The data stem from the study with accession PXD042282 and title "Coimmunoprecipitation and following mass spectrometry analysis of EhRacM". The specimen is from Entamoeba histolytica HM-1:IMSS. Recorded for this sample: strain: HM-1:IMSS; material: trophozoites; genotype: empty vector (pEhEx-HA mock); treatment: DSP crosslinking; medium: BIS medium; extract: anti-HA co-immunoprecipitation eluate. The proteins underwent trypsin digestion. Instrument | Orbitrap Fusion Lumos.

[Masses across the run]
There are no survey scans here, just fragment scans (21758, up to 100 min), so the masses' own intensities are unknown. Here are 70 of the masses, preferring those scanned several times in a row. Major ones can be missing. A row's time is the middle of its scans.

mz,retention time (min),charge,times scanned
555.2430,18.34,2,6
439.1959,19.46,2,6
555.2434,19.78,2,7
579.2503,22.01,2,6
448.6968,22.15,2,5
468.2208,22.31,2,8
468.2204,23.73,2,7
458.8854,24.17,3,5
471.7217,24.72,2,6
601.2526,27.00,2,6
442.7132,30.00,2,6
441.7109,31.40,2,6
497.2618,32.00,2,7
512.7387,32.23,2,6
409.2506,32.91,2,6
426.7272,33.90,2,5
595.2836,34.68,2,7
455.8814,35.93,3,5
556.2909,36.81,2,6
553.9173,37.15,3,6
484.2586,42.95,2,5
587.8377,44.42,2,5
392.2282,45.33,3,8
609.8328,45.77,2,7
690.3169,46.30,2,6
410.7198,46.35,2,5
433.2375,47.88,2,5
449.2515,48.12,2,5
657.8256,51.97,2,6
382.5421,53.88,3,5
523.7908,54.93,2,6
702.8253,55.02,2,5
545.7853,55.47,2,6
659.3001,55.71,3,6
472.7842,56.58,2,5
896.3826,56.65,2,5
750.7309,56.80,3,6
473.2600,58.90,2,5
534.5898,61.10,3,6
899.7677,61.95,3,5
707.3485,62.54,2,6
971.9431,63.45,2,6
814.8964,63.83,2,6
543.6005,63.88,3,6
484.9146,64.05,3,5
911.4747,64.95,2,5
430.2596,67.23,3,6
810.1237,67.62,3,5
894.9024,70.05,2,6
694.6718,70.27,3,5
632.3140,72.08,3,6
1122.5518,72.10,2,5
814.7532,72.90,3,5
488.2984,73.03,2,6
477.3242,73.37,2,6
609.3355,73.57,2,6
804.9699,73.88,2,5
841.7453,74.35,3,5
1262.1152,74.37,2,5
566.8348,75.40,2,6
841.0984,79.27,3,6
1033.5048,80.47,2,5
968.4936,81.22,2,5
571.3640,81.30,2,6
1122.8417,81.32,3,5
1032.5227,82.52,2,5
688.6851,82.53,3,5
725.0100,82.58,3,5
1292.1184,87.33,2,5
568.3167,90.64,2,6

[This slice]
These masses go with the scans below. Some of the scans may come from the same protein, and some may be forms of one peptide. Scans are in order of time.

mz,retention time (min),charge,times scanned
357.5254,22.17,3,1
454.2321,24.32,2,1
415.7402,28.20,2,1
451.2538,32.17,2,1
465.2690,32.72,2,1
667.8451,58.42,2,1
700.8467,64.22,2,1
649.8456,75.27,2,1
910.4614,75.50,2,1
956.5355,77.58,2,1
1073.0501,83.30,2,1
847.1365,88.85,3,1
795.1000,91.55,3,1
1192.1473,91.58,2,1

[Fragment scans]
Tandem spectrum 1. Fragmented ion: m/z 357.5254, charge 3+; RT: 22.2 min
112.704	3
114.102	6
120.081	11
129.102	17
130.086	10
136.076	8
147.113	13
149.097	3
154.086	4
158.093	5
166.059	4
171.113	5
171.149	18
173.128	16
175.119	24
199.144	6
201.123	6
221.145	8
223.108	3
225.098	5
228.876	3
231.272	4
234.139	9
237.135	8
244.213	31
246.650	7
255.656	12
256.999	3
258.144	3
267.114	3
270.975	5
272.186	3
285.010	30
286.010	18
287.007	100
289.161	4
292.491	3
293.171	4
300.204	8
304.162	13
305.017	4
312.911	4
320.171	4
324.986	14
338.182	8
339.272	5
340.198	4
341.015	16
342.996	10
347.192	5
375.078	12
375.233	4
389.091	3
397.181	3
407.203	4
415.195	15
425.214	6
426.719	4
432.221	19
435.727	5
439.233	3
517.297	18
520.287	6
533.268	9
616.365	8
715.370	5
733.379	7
Candidate: TVHSLTQER
Probability: 99%
Other contenders: none
Fragment ions: 175.119 -> y1 | 304.162 -> y2 | 432.221 -> y3 | 533.268 -> y4 | 733.379 -> y6 | 435.727 -> y7^2 | 201.123 -> b2 | 338.182 -> b3 | 425.214 -> b4 | 158.093 -> y1-NH3 | 415.195 -> y3-NH3 | 715.370 -> y6-H2O | 426.719 -> y7-H2O^2 | 407.203 -> b4-H2O | 520.287 -> b5-H2O | 173.128 -> a2 | 439.233 -> internal HSLT

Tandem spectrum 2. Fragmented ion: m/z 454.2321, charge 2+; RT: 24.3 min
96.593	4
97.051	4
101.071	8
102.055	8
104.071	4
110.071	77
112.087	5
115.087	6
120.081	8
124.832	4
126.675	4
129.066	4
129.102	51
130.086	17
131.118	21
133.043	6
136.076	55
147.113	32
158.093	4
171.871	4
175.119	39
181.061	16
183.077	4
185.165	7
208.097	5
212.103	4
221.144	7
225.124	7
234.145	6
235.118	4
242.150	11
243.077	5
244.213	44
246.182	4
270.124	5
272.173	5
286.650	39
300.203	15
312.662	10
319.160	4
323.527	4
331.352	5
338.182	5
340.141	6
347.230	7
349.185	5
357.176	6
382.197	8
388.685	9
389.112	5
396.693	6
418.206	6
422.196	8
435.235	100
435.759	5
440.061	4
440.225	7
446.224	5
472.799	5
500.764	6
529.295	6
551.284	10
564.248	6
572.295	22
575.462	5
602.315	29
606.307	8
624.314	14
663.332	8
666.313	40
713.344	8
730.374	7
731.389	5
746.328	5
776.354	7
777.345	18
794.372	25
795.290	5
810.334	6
Candidate: IQDGM(ox)SLK
Probability: 99%
Other contenders: none
Fragment ions: 147.113 -> y1 | 347.230 -> y3 | 551.284 -> y5 | 666.313 -> y6 | 794.372 -> y7 | 242.150 -> b2 | 357.176 -> b3 | 129.102 -> y1-H2O | 130.086 -> y1-NH3 | 602.315 -> y6-CH4SO | 730.374 -> y7-CH4SO | 776.354 -> y7-H2O | 777.345 -> y7-NH3 | 388.685 -> y7-H2O^2 | 225.124 -> b2-NH3 | 101.071 -> Imm-Q

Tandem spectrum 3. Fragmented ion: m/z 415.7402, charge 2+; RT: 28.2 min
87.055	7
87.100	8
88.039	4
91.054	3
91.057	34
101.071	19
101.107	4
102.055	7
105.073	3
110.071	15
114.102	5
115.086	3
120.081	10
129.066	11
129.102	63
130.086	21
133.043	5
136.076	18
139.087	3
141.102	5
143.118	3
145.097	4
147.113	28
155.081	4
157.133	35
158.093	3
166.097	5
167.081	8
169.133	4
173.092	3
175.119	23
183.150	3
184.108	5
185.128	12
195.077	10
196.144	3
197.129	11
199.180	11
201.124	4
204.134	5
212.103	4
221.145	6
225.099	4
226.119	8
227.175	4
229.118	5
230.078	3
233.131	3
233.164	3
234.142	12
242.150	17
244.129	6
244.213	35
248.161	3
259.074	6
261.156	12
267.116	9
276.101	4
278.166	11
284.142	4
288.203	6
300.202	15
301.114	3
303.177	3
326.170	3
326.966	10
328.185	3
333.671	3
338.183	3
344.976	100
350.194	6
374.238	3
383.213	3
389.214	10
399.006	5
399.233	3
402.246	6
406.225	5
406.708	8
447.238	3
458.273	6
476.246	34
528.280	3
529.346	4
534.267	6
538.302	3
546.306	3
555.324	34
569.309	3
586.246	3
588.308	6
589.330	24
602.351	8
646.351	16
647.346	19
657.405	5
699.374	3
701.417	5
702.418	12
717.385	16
Candidate: GALLSGGQK
Probability: 98%
Other contenders: none
Fragment ions: 147.113 -> y1 | 389.214 -> y4 | 476.246 -> y5 | 589.330 -> y6 | 702.418 -> y7 | 129.066 -> b2 | 242.150 -> b3 | 129.102 -> y1-H2O | 130.086 -> y1-NH3 | 538.302 -> b7-H2O | 101.071 -> a2 | 101.107 -> Imm-K

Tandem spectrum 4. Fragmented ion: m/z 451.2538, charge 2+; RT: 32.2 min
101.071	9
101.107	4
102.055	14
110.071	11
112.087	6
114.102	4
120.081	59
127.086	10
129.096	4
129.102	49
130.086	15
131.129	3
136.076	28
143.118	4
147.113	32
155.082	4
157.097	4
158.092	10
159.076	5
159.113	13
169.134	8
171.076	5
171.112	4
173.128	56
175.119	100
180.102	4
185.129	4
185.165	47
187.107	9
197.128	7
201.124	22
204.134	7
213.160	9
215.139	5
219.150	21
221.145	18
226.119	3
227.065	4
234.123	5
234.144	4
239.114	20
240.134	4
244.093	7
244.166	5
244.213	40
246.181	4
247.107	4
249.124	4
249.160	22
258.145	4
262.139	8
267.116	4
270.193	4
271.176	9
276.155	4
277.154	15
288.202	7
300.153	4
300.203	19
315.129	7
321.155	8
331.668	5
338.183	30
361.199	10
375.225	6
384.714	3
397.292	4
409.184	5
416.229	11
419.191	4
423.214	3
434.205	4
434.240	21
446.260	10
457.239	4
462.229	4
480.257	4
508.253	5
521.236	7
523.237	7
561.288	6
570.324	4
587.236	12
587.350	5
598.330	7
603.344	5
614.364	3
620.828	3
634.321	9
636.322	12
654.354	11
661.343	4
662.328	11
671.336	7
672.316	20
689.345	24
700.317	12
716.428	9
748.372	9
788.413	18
Candidate: IVQDALDK
Probability: 99%
Other contenders: none
Fragment ions: 147.113 -> y1 | 262.139 -> y2 | 375.225 -> y3 | 446.260 -> y4 | 561.288 -> y5 | 689.345 -> y6 | 788.413 -> y7 | 213.160 -> b2 | 129.102 -> y1-H2O | 130.086 -> y1-NH3 | 671.336 -> y6-H2O | 672.316 -> y6-NH3 | 185.165 -> a2 | 101.071 -> Imm-Q | 101.107 -> Imm-K

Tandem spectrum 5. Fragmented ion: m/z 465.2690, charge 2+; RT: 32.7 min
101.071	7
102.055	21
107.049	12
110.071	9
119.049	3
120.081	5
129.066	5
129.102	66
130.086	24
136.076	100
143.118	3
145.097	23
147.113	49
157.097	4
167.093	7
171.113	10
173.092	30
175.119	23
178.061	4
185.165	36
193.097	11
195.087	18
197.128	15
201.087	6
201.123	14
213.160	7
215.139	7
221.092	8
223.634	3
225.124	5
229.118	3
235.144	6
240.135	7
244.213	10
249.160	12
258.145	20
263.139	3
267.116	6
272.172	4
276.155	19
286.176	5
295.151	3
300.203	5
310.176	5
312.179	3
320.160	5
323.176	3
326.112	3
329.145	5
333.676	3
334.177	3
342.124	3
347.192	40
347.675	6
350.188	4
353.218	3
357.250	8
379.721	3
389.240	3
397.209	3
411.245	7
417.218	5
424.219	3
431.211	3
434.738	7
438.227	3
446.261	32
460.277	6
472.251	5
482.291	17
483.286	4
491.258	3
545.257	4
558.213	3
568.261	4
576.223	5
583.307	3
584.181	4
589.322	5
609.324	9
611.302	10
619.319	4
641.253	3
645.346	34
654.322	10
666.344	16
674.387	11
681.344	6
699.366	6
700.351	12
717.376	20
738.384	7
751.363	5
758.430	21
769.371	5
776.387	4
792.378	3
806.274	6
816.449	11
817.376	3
Candidate: IVQEALEK
Probability: 99%
Other contenders: none
Fragment ions: 147.113 -> y1 | 276.155 -> y2 | 389.240 -> y3 | 460.277 -> y4 | 589.322 -> y5 | 717.376 -> y6 | 816.449 -> y7 | 213.160 -> b2 | 129.102 -> y1-H2O | 130.086 -> y1-NH3 | 258.145 -> y2-H2O | 699.366 -> y6-H2O | 700.351 -> y6-NH3 | 350.188 -> y6-H2O^2 | 185.165 -> a2 | 329.145 -> internal QEA | 101.071 -> Imm-Q | 102.055 -> Imm-E
Probable second peptide in the scan: ELKEETGYVAEK [z=3] - 347.192 -> y3 | 446.261 -> y4 | 609.324 -> y5 | 666.344 -> y6

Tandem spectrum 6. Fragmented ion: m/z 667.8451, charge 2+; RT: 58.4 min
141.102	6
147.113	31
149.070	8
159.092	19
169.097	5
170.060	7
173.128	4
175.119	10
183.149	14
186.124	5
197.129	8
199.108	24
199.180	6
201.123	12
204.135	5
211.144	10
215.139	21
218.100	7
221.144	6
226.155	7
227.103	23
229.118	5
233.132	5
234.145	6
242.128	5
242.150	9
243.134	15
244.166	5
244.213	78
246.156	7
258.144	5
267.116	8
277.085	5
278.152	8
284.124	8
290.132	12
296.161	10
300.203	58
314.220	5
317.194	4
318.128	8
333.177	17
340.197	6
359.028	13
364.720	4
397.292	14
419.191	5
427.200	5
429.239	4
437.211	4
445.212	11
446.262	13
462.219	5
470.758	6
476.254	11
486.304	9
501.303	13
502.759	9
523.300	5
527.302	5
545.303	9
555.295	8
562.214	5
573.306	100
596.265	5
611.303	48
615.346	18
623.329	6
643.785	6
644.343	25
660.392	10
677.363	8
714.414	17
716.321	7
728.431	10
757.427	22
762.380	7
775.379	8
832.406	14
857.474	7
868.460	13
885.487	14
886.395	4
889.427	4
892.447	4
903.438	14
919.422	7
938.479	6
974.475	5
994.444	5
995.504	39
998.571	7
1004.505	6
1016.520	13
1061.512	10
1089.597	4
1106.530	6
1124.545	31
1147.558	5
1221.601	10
Candidate: LPEGYDTIIGEK
Probability: 99%
Other contenders: none
Fragment ions: 147.113 -> y1 | 333.177 -> y3 | 446.262 -> y4 | 660.392 -> y6 | 938.479 -> y8 | 995.504 -> y9 | 1124.545 -> y10 | 1221.601 -> y11 | 611.303 -> y11^2 | 211.144 -> b2 | 889.427 -> b8 | 258.144 -> y2-H2O | 429.239 -> y4-NH3 | 1106.530 -> y10-H2O | 183.149 -> a2 | 284.124 -> internal PEG | 562.214 -> internal PEGYD

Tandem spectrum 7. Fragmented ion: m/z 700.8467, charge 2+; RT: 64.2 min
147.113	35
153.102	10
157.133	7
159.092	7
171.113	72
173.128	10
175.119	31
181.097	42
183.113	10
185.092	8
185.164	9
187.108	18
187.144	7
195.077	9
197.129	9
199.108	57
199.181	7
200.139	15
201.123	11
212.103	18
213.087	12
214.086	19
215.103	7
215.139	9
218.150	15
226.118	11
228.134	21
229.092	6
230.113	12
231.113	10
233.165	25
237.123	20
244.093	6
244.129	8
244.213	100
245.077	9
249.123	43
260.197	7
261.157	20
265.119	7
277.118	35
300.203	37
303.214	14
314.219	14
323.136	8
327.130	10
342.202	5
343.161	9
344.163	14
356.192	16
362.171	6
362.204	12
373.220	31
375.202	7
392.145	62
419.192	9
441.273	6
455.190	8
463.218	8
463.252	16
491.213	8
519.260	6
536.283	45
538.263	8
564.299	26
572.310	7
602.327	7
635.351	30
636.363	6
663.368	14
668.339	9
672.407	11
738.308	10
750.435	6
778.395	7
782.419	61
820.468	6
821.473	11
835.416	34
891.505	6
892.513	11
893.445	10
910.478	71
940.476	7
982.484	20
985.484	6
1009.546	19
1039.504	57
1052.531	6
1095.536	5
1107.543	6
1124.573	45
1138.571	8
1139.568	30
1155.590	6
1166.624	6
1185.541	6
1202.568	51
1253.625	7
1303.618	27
Candidate: FEDVQFVYPTR
Probability: 99%
Other contenders: none
Fragment ions: 175.119 -> y1 | 373.220 -> y3 | 536.283 -> y4 | 635.351 -> y5 | 782.419 -> y6 | 910.478 -> y7 | 1009.546 -> y8 | 1124.573 -> y9 | 1253.625 -> y10 | 277.118 -> b2 | 392.145 -> b3 | 491.213 -> b4 | 356.192 -> y3-NH3 | 519.260 -> y4-NH3 | 893.445 -> y7-NH3 | 1107.543 -> y9-NH3 | 249.123 -> a2 | 463.218 -> a4 | 343.161 -> internal DVQ | 344.163 -> internal YPT-H2O | 362.171 -> internal YPT | 375.202 -> internal VQF | 538.263 -> internal QFVY

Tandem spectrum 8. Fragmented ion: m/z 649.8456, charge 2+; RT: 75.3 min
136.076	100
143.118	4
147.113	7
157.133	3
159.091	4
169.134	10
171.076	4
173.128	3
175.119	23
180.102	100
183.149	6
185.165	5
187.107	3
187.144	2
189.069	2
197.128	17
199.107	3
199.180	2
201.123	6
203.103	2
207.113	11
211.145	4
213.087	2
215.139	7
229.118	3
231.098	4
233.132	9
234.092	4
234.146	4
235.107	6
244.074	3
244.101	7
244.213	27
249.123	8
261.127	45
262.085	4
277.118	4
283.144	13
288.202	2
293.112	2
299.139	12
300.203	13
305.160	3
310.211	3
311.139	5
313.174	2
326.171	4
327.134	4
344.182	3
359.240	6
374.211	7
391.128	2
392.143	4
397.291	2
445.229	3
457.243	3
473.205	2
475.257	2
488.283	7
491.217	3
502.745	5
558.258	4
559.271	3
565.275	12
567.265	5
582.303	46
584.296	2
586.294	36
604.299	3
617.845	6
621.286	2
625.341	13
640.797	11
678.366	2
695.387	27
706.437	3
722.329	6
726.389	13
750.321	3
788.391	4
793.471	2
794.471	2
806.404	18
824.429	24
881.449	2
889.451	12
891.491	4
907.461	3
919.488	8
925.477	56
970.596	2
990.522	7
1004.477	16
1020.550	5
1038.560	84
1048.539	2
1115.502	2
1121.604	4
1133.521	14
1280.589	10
Candidate: LM(ox)LTEIPYFR
Probability: 99%
Other contenders: none
Fragment ions: 175.119 -> y1 | 582.303 -> y4 | 695.387 -> y5 | 824.429 -> y6 | 925.477 -> y7 | 1038.560 -> y8 | 261.127 -> b2 | 374.211 -> b3 | 475.257 -> b4 | 604.299 -> b5 | 305.160 -> y2-NH3 | 565.275 -> y4-NH3 | 678.366 -> y5-NH3 | 907.461 -> y7-H2O | 1020.550 -> y8-H2O | 1121.604 -> y9-CH4SO | 584.296 -> y9-H2O^2 | 197.128 -> b2-CH4SO | 310.211 -> b3-CH4SO | 457.243 -> b4-H2O | 586.294 -> b5-H2O | 233.132 -> a2 | 617.845 -> precursor-CH4SO^2 | 183.149 -> internal IP-CO | 187.144 -> internal LT-CO | 203.103 -> internal TE-CO | 211.145 -> internal IP | 213.087 -> internal TE-H2O | 215.139 -> internal LT | 231.098 -> internal TE | 283.144 -> internal YF-CO | 311.139 -> internal YF | 326.171 -> internal LTE-H2O | 344.182 -> internal LTE | 491.217 -> internal M(ox)LTE | 136.076 -> Imm-Y
Probable second peptide in the scan: KLYEGTGGIAYYFEDYTHEALR [z=4] - 288.202 -> y2 | 359.240 -> y3 | 488.283 -> y4 | 625.341 -> y5 | 726.389 -> y6 | 806.404 -> b8 | 889.451 -> y7 | 919.488 -> b9 | 990.522 -> b10 | 1004.477 -> y8 | 1133.521 -> y9 | 1280.589 -> y10

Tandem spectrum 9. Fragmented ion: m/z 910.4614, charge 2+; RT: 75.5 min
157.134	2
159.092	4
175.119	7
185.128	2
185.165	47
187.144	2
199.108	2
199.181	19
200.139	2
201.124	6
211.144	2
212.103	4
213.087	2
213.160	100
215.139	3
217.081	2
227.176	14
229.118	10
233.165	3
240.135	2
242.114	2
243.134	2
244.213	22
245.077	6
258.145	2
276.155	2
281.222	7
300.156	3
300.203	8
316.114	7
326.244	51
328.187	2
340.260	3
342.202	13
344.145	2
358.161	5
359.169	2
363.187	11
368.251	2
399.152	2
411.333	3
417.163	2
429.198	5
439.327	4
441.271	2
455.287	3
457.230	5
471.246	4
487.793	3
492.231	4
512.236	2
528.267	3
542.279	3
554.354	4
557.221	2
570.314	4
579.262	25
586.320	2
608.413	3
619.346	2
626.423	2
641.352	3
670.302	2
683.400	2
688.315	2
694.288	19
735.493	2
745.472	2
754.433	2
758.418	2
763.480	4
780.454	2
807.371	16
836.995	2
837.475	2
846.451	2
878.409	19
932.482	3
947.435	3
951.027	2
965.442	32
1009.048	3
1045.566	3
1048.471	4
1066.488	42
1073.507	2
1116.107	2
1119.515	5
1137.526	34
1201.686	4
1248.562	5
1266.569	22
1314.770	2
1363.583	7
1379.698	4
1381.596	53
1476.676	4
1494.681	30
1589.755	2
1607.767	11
Candidate: VLLLDEATSALDSESEK
Probability: 99%
Other contenders: none
Fragment ions: 276.155 -> y2 | 363.187 -> y3 | 492.231 -> y4 | 579.262 -> y5 | 694.288 -> y6 | 807.371 -> y7 | 878.409 -> y8 | 965.442 -> y9 | 1066.488 -> y10 | 1137.526 -> y11 | 1266.569 -> y12 | 1381.596 -> y13 | 1494.681 -> y14 | 1607.767 -> y15 | 213.160 -> b2 | 326.244 -> b3 | 439.327 -> b4 | 554.354 -> b5 | 683.400 -> b6 | 754.433 -> b7 | 258.145 -> y2-H2O | 947.435 -> y9-H2O | 1048.471 -> y10-H2O | 1119.515 -> y11-H2O | 1248.562 -> y12-H2O | 1363.583 -> y13-H2O | 1476.676 -> y14-H2O | 1589.755 -> y15-H2O | 837.475 -> b8-H2O | 185.165 -> a2 | 411.333 -> a4 | 157.134 -> internal AL-CO | 185.128 -> internal AL | 199.181 -> internal LL-CO | 201.124 -> internal LD-CO | 217.081 -> internal SE | 227.176 -> internal LL | 229.118 -> internal LD | 245.077 -> internal DE | 300.156 -> internal ALD | 316.114 -> internal DEA | 340.260 -> internal LLL | 342.202 -> internal LLD | 358.161 -> internal LDE | 417.163 -> internal DEAT | 429.198 -> internal LDEA | 455.287 -> internal LLLD | 471.246 -> internal LLDE

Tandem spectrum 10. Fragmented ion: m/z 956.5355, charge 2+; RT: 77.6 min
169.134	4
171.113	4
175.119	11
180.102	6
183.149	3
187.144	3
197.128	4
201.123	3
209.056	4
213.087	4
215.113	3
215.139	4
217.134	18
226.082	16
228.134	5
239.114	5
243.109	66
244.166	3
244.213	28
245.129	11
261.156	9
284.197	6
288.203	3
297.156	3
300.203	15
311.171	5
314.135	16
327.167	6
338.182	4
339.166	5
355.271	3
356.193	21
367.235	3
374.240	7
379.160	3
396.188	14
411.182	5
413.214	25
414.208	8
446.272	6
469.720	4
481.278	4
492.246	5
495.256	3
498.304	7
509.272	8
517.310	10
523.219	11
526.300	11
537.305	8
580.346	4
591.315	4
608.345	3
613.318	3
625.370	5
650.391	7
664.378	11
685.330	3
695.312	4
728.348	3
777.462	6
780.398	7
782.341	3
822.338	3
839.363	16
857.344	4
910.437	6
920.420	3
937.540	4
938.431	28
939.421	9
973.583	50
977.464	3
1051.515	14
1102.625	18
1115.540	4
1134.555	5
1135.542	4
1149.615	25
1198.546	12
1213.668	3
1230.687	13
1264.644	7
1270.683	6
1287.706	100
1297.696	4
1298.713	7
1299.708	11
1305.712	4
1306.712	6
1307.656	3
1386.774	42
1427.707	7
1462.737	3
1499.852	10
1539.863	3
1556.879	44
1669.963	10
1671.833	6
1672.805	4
Candidate: NQIGLVGQEPVLFAGTIR
Probability: 99%
Other contenders: none
Fragment ions: 175.119 -> y1 | 288.203 -> y2 | 446.272 -> y4 | 517.310 -> y5 | 664.378 -> y6 | 777.462 -> y7 | 973.583 -> y9 | 1102.625 -> y10 | 1230.687 -> y11 | 1287.706 -> y12 | 1386.774 -> y13 | 1499.852 -> y14 | 1556.879 -> y15 | 1669.963 -> y16 | 243.109 -> b2 | 356.193 -> b3 | 413.214 -> b4 | 526.300 -> b5 | 625.370 -> b6 | 1213.668 -> y11-NH3 | 1270.683 -> y12-NH3 | 1539.863 -> y15-NH3 | 226.082 -> b2-NH3 | 338.182 -> b3-H2O | 339.166 -> b3-NH3 | 396.188 -> b4-NH3 | 509.272 -> b5-NH3 | 608.345 -> b6-NH3 | 215.113 -> a2 | 498.304 -> a5 | 169.134 -> internal PV-CO | 171.113 -> internal IG | 187.144 -> internal TI-CO | 197.128 -> internal PV | 215.139 -> internal TI | 284.197 -> internal IGL
Probable second peptide in the scan: HTVDNQSGVLM(ox)PFYDPDSSILYLGGK [z=3] - 239.114 -> b2 | 261.156 -> y3 | 374.240 -> y4 | 537.305 -> y5 | 650.391 -> y6 | 695.312 -> b6 | 782.341 -> b7 | 839.363 -> b8 | 937.540 -> y9 | 938.431 -> b9 | 1051.515 -> b10 | 1149.615 -> y11 | 1198.546 -> b11 | 1264.644 -> y12 | 1427.707 -> y13 | 1671.833 -> y15

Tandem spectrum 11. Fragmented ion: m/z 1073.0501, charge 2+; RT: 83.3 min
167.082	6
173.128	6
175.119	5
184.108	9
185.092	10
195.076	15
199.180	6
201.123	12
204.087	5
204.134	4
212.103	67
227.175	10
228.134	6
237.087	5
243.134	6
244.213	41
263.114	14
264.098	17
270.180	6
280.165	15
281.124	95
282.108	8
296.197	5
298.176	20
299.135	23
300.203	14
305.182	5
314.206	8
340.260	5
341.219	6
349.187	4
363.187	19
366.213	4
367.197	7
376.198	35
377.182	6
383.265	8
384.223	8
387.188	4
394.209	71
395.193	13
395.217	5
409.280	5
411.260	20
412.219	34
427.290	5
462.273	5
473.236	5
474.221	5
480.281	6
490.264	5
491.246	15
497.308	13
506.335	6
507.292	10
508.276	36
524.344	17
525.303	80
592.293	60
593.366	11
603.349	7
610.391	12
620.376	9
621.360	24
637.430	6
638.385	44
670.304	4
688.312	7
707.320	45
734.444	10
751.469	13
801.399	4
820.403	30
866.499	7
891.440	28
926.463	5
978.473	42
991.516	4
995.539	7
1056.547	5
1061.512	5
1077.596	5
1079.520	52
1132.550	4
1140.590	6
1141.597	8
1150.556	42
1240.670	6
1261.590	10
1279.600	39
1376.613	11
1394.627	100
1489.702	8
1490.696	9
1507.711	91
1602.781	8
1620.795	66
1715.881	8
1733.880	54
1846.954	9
Candidate: NPSILLLDEATSALDTQSEK
Probability: 99%
Other contenders: none
Fragment ions: 363.187 -> y3 | 491.246 -> y4 | 592.293 -> y5 | 707.320 -> y6 | 820.403 -> y7 | 891.440 -> y8 | 978.473 -> y9 | 1079.520 -> y10 | 1150.556 -> y11 | 1279.600 -> y12 | 1394.627 -> y13 | 1507.711 -> y14 | 1620.795 -> y15 | 1733.880 -> y16 | 1846.954 -> y17 | 212.103 -> b2 | 299.135 -> b3 | 412.219 -> b4 | 525.303 -> b5 | 638.385 -> b6 | 751.469 -> b7 | 866.499 -> b8 | 995.539 -> b9 | 473.236 -> y4-H2O | 474.221 -> y4-NH3 | 1061.512 -> y10-H2O | 1132.550 -> y11-H2O | 1261.590 -> y12-H2O | 1376.613 -> y13-H2O | 1489.702 -> y14-H2O | 1490.696 -> y14-NH3 | 1602.781 -> y15-H2O | 1715.881 -> y16-H2O | 195.076 -> b2-NH3 | 281.124 -> b3-H2O | 282.108 -> b3-NH3 | 394.209 -> b4-H2O | 395.193 -> b4-NH3 | 507.292 -> b5-H2O | 508.276 -> b5-NH3 | 620.376 -> b6-H2O | 621.360 -> b6-NH3 | 734.444 -> b7-NH3 | 184.108 -> a2 | 384.223 -> a4 | 497.308 -> a5 | 610.391 -> a6 | 167.082 -> internal PS-H2O | 173.128 -> internal SI-CO | 185.092 -> internal PS | 199.180 -> internal IL-CO | 201.123 -> internal SI | 227.175 -> internal IL | 280.165 -> internal PSI-H2O | 296.197 -> internal SIL-H2O | 298.176 -> internal PSI | 314.206 -> internal SIL | 340.260 -> internal ILL | 387.188 -> internal SALD | 411.260 -> internal PSIL | 427.290 -> internal SILL | 524.344 -> internal PSILL | 637.430 -> internal PSILLL

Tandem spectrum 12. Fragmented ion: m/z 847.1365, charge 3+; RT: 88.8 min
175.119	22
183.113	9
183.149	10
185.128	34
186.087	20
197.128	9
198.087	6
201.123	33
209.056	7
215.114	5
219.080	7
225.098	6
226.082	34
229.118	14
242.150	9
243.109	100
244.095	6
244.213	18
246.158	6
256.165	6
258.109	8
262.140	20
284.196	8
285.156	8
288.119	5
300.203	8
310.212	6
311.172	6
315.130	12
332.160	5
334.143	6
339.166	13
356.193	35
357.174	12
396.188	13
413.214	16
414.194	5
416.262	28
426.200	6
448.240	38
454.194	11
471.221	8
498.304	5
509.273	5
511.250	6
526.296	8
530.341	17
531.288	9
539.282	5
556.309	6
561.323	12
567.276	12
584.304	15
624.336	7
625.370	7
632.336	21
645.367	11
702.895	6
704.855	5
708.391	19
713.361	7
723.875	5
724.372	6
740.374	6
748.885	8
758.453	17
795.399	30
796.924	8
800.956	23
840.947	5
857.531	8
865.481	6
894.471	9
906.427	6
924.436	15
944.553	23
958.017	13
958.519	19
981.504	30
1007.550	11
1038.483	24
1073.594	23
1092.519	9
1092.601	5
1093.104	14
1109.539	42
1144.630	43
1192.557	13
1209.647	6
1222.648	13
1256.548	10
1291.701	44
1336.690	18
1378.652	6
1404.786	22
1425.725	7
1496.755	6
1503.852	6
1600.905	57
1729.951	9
Candidate: NQIGLVGQEPVLFAESVIDNIKR
Probability: 99%
Other contenders: none
Fragment ions: 175.119 -> y1 | 530.341 -> y4 | 645.367 -> y5 | 758.453 -> y6 | 944.553 -> y8 | 1073.594 -> y9 | 1144.630 -> y10 | 1291.701 -> y11 | 1404.786 -> y12 | 702.895 -> y12^2 | 1503.852 -> y13 | 1600.905 -> y14 | 800.956 -> y14^2 | 1729.951 -> y15 | 865.481 -> y15^2 | 958.017 -> y17^2 | 1007.550 -> y18^2 | 1092.601 -> y20^2 | 243.109 -> b2 | 356.193 -> b3 | 413.214 -> b4 | 526.296 -> b5 | 625.370 -> b6 | 225.098 -> b2-H2O | 226.082 -> b2-NH3 | 339.166 -> b3-NH3 | 396.188 -> b4-NH3 | 509.273 -> b5-NH3 | 215.114 -> a2 | 498.304 -> a5 | 186.087 -> internal GQ | 197.128 -> internal PV | 242.150 -> internal QI | 258.109 -> internal QE | 284.196 -> internal IGL | 285.156 -> internal VGQ | 288.119 -> internal AES | 310.212 -> internal PVL | 315.130 -> internal GQE | 958.519 -> y17^2 13C
Probable second peptide in the scan: DLQNLQSWFISVDK [z=2] - 229.118 -> b2 | 262.140 -> y2 | 357.174 -> b3 | 448.240 -> y4 | 471.221 -> b4 | 561.323 -> y5 | 584.304 -> b5 | 708.391 -> y6 | 894.471 -> y7 | 981.504 -> y8 | 1222.648 -> y10 | 1336.690 -> y11

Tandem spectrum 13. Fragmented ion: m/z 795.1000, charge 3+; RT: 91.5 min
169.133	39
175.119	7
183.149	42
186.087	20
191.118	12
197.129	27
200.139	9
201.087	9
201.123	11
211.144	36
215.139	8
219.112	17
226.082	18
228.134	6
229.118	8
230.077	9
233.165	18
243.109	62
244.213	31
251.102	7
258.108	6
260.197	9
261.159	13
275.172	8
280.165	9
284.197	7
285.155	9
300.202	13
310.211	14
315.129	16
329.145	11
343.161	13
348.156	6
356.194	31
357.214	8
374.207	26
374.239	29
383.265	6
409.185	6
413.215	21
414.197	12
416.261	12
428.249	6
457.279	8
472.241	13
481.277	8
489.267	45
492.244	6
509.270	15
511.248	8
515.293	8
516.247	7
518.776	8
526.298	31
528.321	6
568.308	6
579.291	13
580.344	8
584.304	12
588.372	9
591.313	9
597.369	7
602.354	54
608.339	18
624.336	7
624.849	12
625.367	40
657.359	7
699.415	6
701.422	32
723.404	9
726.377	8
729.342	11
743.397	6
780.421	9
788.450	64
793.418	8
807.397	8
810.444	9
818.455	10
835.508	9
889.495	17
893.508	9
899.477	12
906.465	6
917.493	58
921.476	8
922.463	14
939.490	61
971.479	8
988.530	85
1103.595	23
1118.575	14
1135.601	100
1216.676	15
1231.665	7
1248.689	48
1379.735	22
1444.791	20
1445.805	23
Against scan 12, this peptide measures about 156.11 Da lighter. Recurring here: that scan's b2, b3, b4, b5 and b6. Shifted by that mass: scan 12's y4 to 374.239 (y3 here), y5 to 489.267 (y4 here), y6 to 602.354 (y5 here), y8 to 788.450 (y7 here), y9 to 917.493 (y8 here).
Candidate: NQIGLVGQEPVLFAESVIDNIK
Probability: 99%
Other contenders: none
Fragment ions: 260.197 -> y2 | 374.239 -> y3 | 489.267 -> y4 | 602.354 -> y5 | 701.422 -> y6 | 788.450 -> y7 | 917.493 -> y8 | 988.530 -> y9 | 568.308 -> y10^2 | 624.849 -> y11^2 | 1444.791 -> y13 | 243.109 -> b2 | 356.194 -> b3 | 413.215 -> b4 | 526.298 -> b5 | 625.367 -> b6 | 810.444 -> b8 | 939.490 -> b9 | 1135.601 -> b11 | 1248.689 -> b12 | 357.214 -> y3-NH3 | 472.241 -> y4-NH3 | 899.477 -> y8-H2O | 226.082 -> b2-NH3 | 509.270 -> b5-NH3 | 608.339 -> b6-NH3 | 793.418 -> b8-NH3 | 921.476 -> b9-H2O | 922.463 -> b9-NH3 | 1118.575 -> b11-NH3 | 1231.665 -> b12-NH3 | 597.369 -> a6 | 169.133 -> internal PV-CO | 186.087 -> internal GQ | 191.118 -> internal FA-CO | 197.129 -> internal PV | 200.139 -> internal NI-CO | 201.087 -> internal AE | 201.123 -> internal ID-CO | 219.112 -> internal FA | 228.134 -> internal NI | 229.118 -> internal ID | 230.077 -> internal DN | 233.165 -> internal LF-CO | 258.108 -> internal QE | 261.159 -> internal LF | 284.197 -> internal IGL | 285.155 -> internal VGQ | 310.211 -> internal PVL | 315.129 -> internal GQE | 343.161 -> internal IDN | 348.156 -> internal FAE | 383.265 -> internal IGLV | 414.197 -> internal VGQE | 457.279 -> internal PVLF | 528.321 -> internal PVLFA | 657.359 -> internal PVLFAE | 1445.805 -> y13 13C

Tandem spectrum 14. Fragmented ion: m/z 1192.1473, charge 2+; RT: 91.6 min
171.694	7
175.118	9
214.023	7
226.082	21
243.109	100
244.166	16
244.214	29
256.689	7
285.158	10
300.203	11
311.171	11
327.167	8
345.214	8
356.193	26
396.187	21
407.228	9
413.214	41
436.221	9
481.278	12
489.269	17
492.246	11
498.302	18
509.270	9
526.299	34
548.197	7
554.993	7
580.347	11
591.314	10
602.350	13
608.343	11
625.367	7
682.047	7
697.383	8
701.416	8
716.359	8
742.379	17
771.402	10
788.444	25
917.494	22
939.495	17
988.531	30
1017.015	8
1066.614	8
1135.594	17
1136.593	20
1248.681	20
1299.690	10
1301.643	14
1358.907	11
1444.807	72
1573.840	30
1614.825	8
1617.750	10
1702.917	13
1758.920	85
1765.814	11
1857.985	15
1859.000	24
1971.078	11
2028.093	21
Same neutral mass as scan 13, at another charge and at about the same time. Recurring here: that scan's b12, y4, y5, y6, y7, y8, y9 and y13.
Candidate: NQIGLVGQEPVLFAESVIDNIK
Probability: 99%
Other contenders: none
Fragment ions: 489.269 -> y4 | 602.350 -> y5 | 701.416 -> y6 | 788.444 -> y7 | 917.494 -> y8 | 988.531 -> y9 | 1444.807 -> y13 | 1573.840 -> y14 | 1758.920 -> y16 | 1857.985 -> y17 | 1971.078 -> y18 | 2028.093 -> y19 | 243.109 -> b2 | 356.193 -> b3 | 413.214 -> b4 | 526.299 -> b5 | 625.367 -> b6 | 939.495 -> b9 | 1135.594 -> b11 | 1248.681 -> b12 | 226.082 -> b2-NH3 | 396.187 -> b4-NH3 | 509.270 -> b5-NH3 | 608.343 -> b6-NH3 | 498.302 -> a5 | 285.158 -> internal VGQ | 1136.593 -> b11 13C | 1859.000 -> y17 13C

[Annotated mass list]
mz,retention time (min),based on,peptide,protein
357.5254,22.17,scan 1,TVHSLTQER,MDR1
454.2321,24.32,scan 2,IQDGM(ox)SLK,MDR1
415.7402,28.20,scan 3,GALLSGGQK,MDR1
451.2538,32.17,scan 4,IVQDALDK,MDR1 (or a close relative)
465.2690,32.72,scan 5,IVQEALEK,MDR1
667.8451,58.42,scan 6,LPEGYDTIIGEK,MDR1
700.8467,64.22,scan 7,FEDVQFVYPTR,MDR1
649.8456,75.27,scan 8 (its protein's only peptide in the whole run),LM(ox)LTEIPYFR,"Zinc finger protein, putative (C4LW07) (rests on one peptide)"
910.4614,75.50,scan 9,VLLLDEATSALDSESEK,MDR1 (or a close relative)
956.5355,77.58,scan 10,NQIGLVGQEPVLFAGTIR,MDR1
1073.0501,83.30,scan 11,NPSILLLDEATSALDTQSEK,MDR1
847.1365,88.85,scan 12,NQIGLVGQEPVLFAESVIDNIKR,MDR1
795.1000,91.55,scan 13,NQIGLVGQEPVLFAESVIDNIK,MDR1
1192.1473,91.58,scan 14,NQIGLVGQEPVLFAESVIDNIK,MDR1

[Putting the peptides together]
- Scans 1, 2, 3, 4, 5, 6, 7, 9, 10, 11, 12, 13 and 14: 12 peptides of Multidrug resistance protein 1 (MDR1, P16875). These scans cover residues 181-188, 262-270, 397-407, 471-488, 522-542, 554-581, 1133-1155 and 1219-1243 of its 1302 residues. 2 of the peptides could also come from a close relative.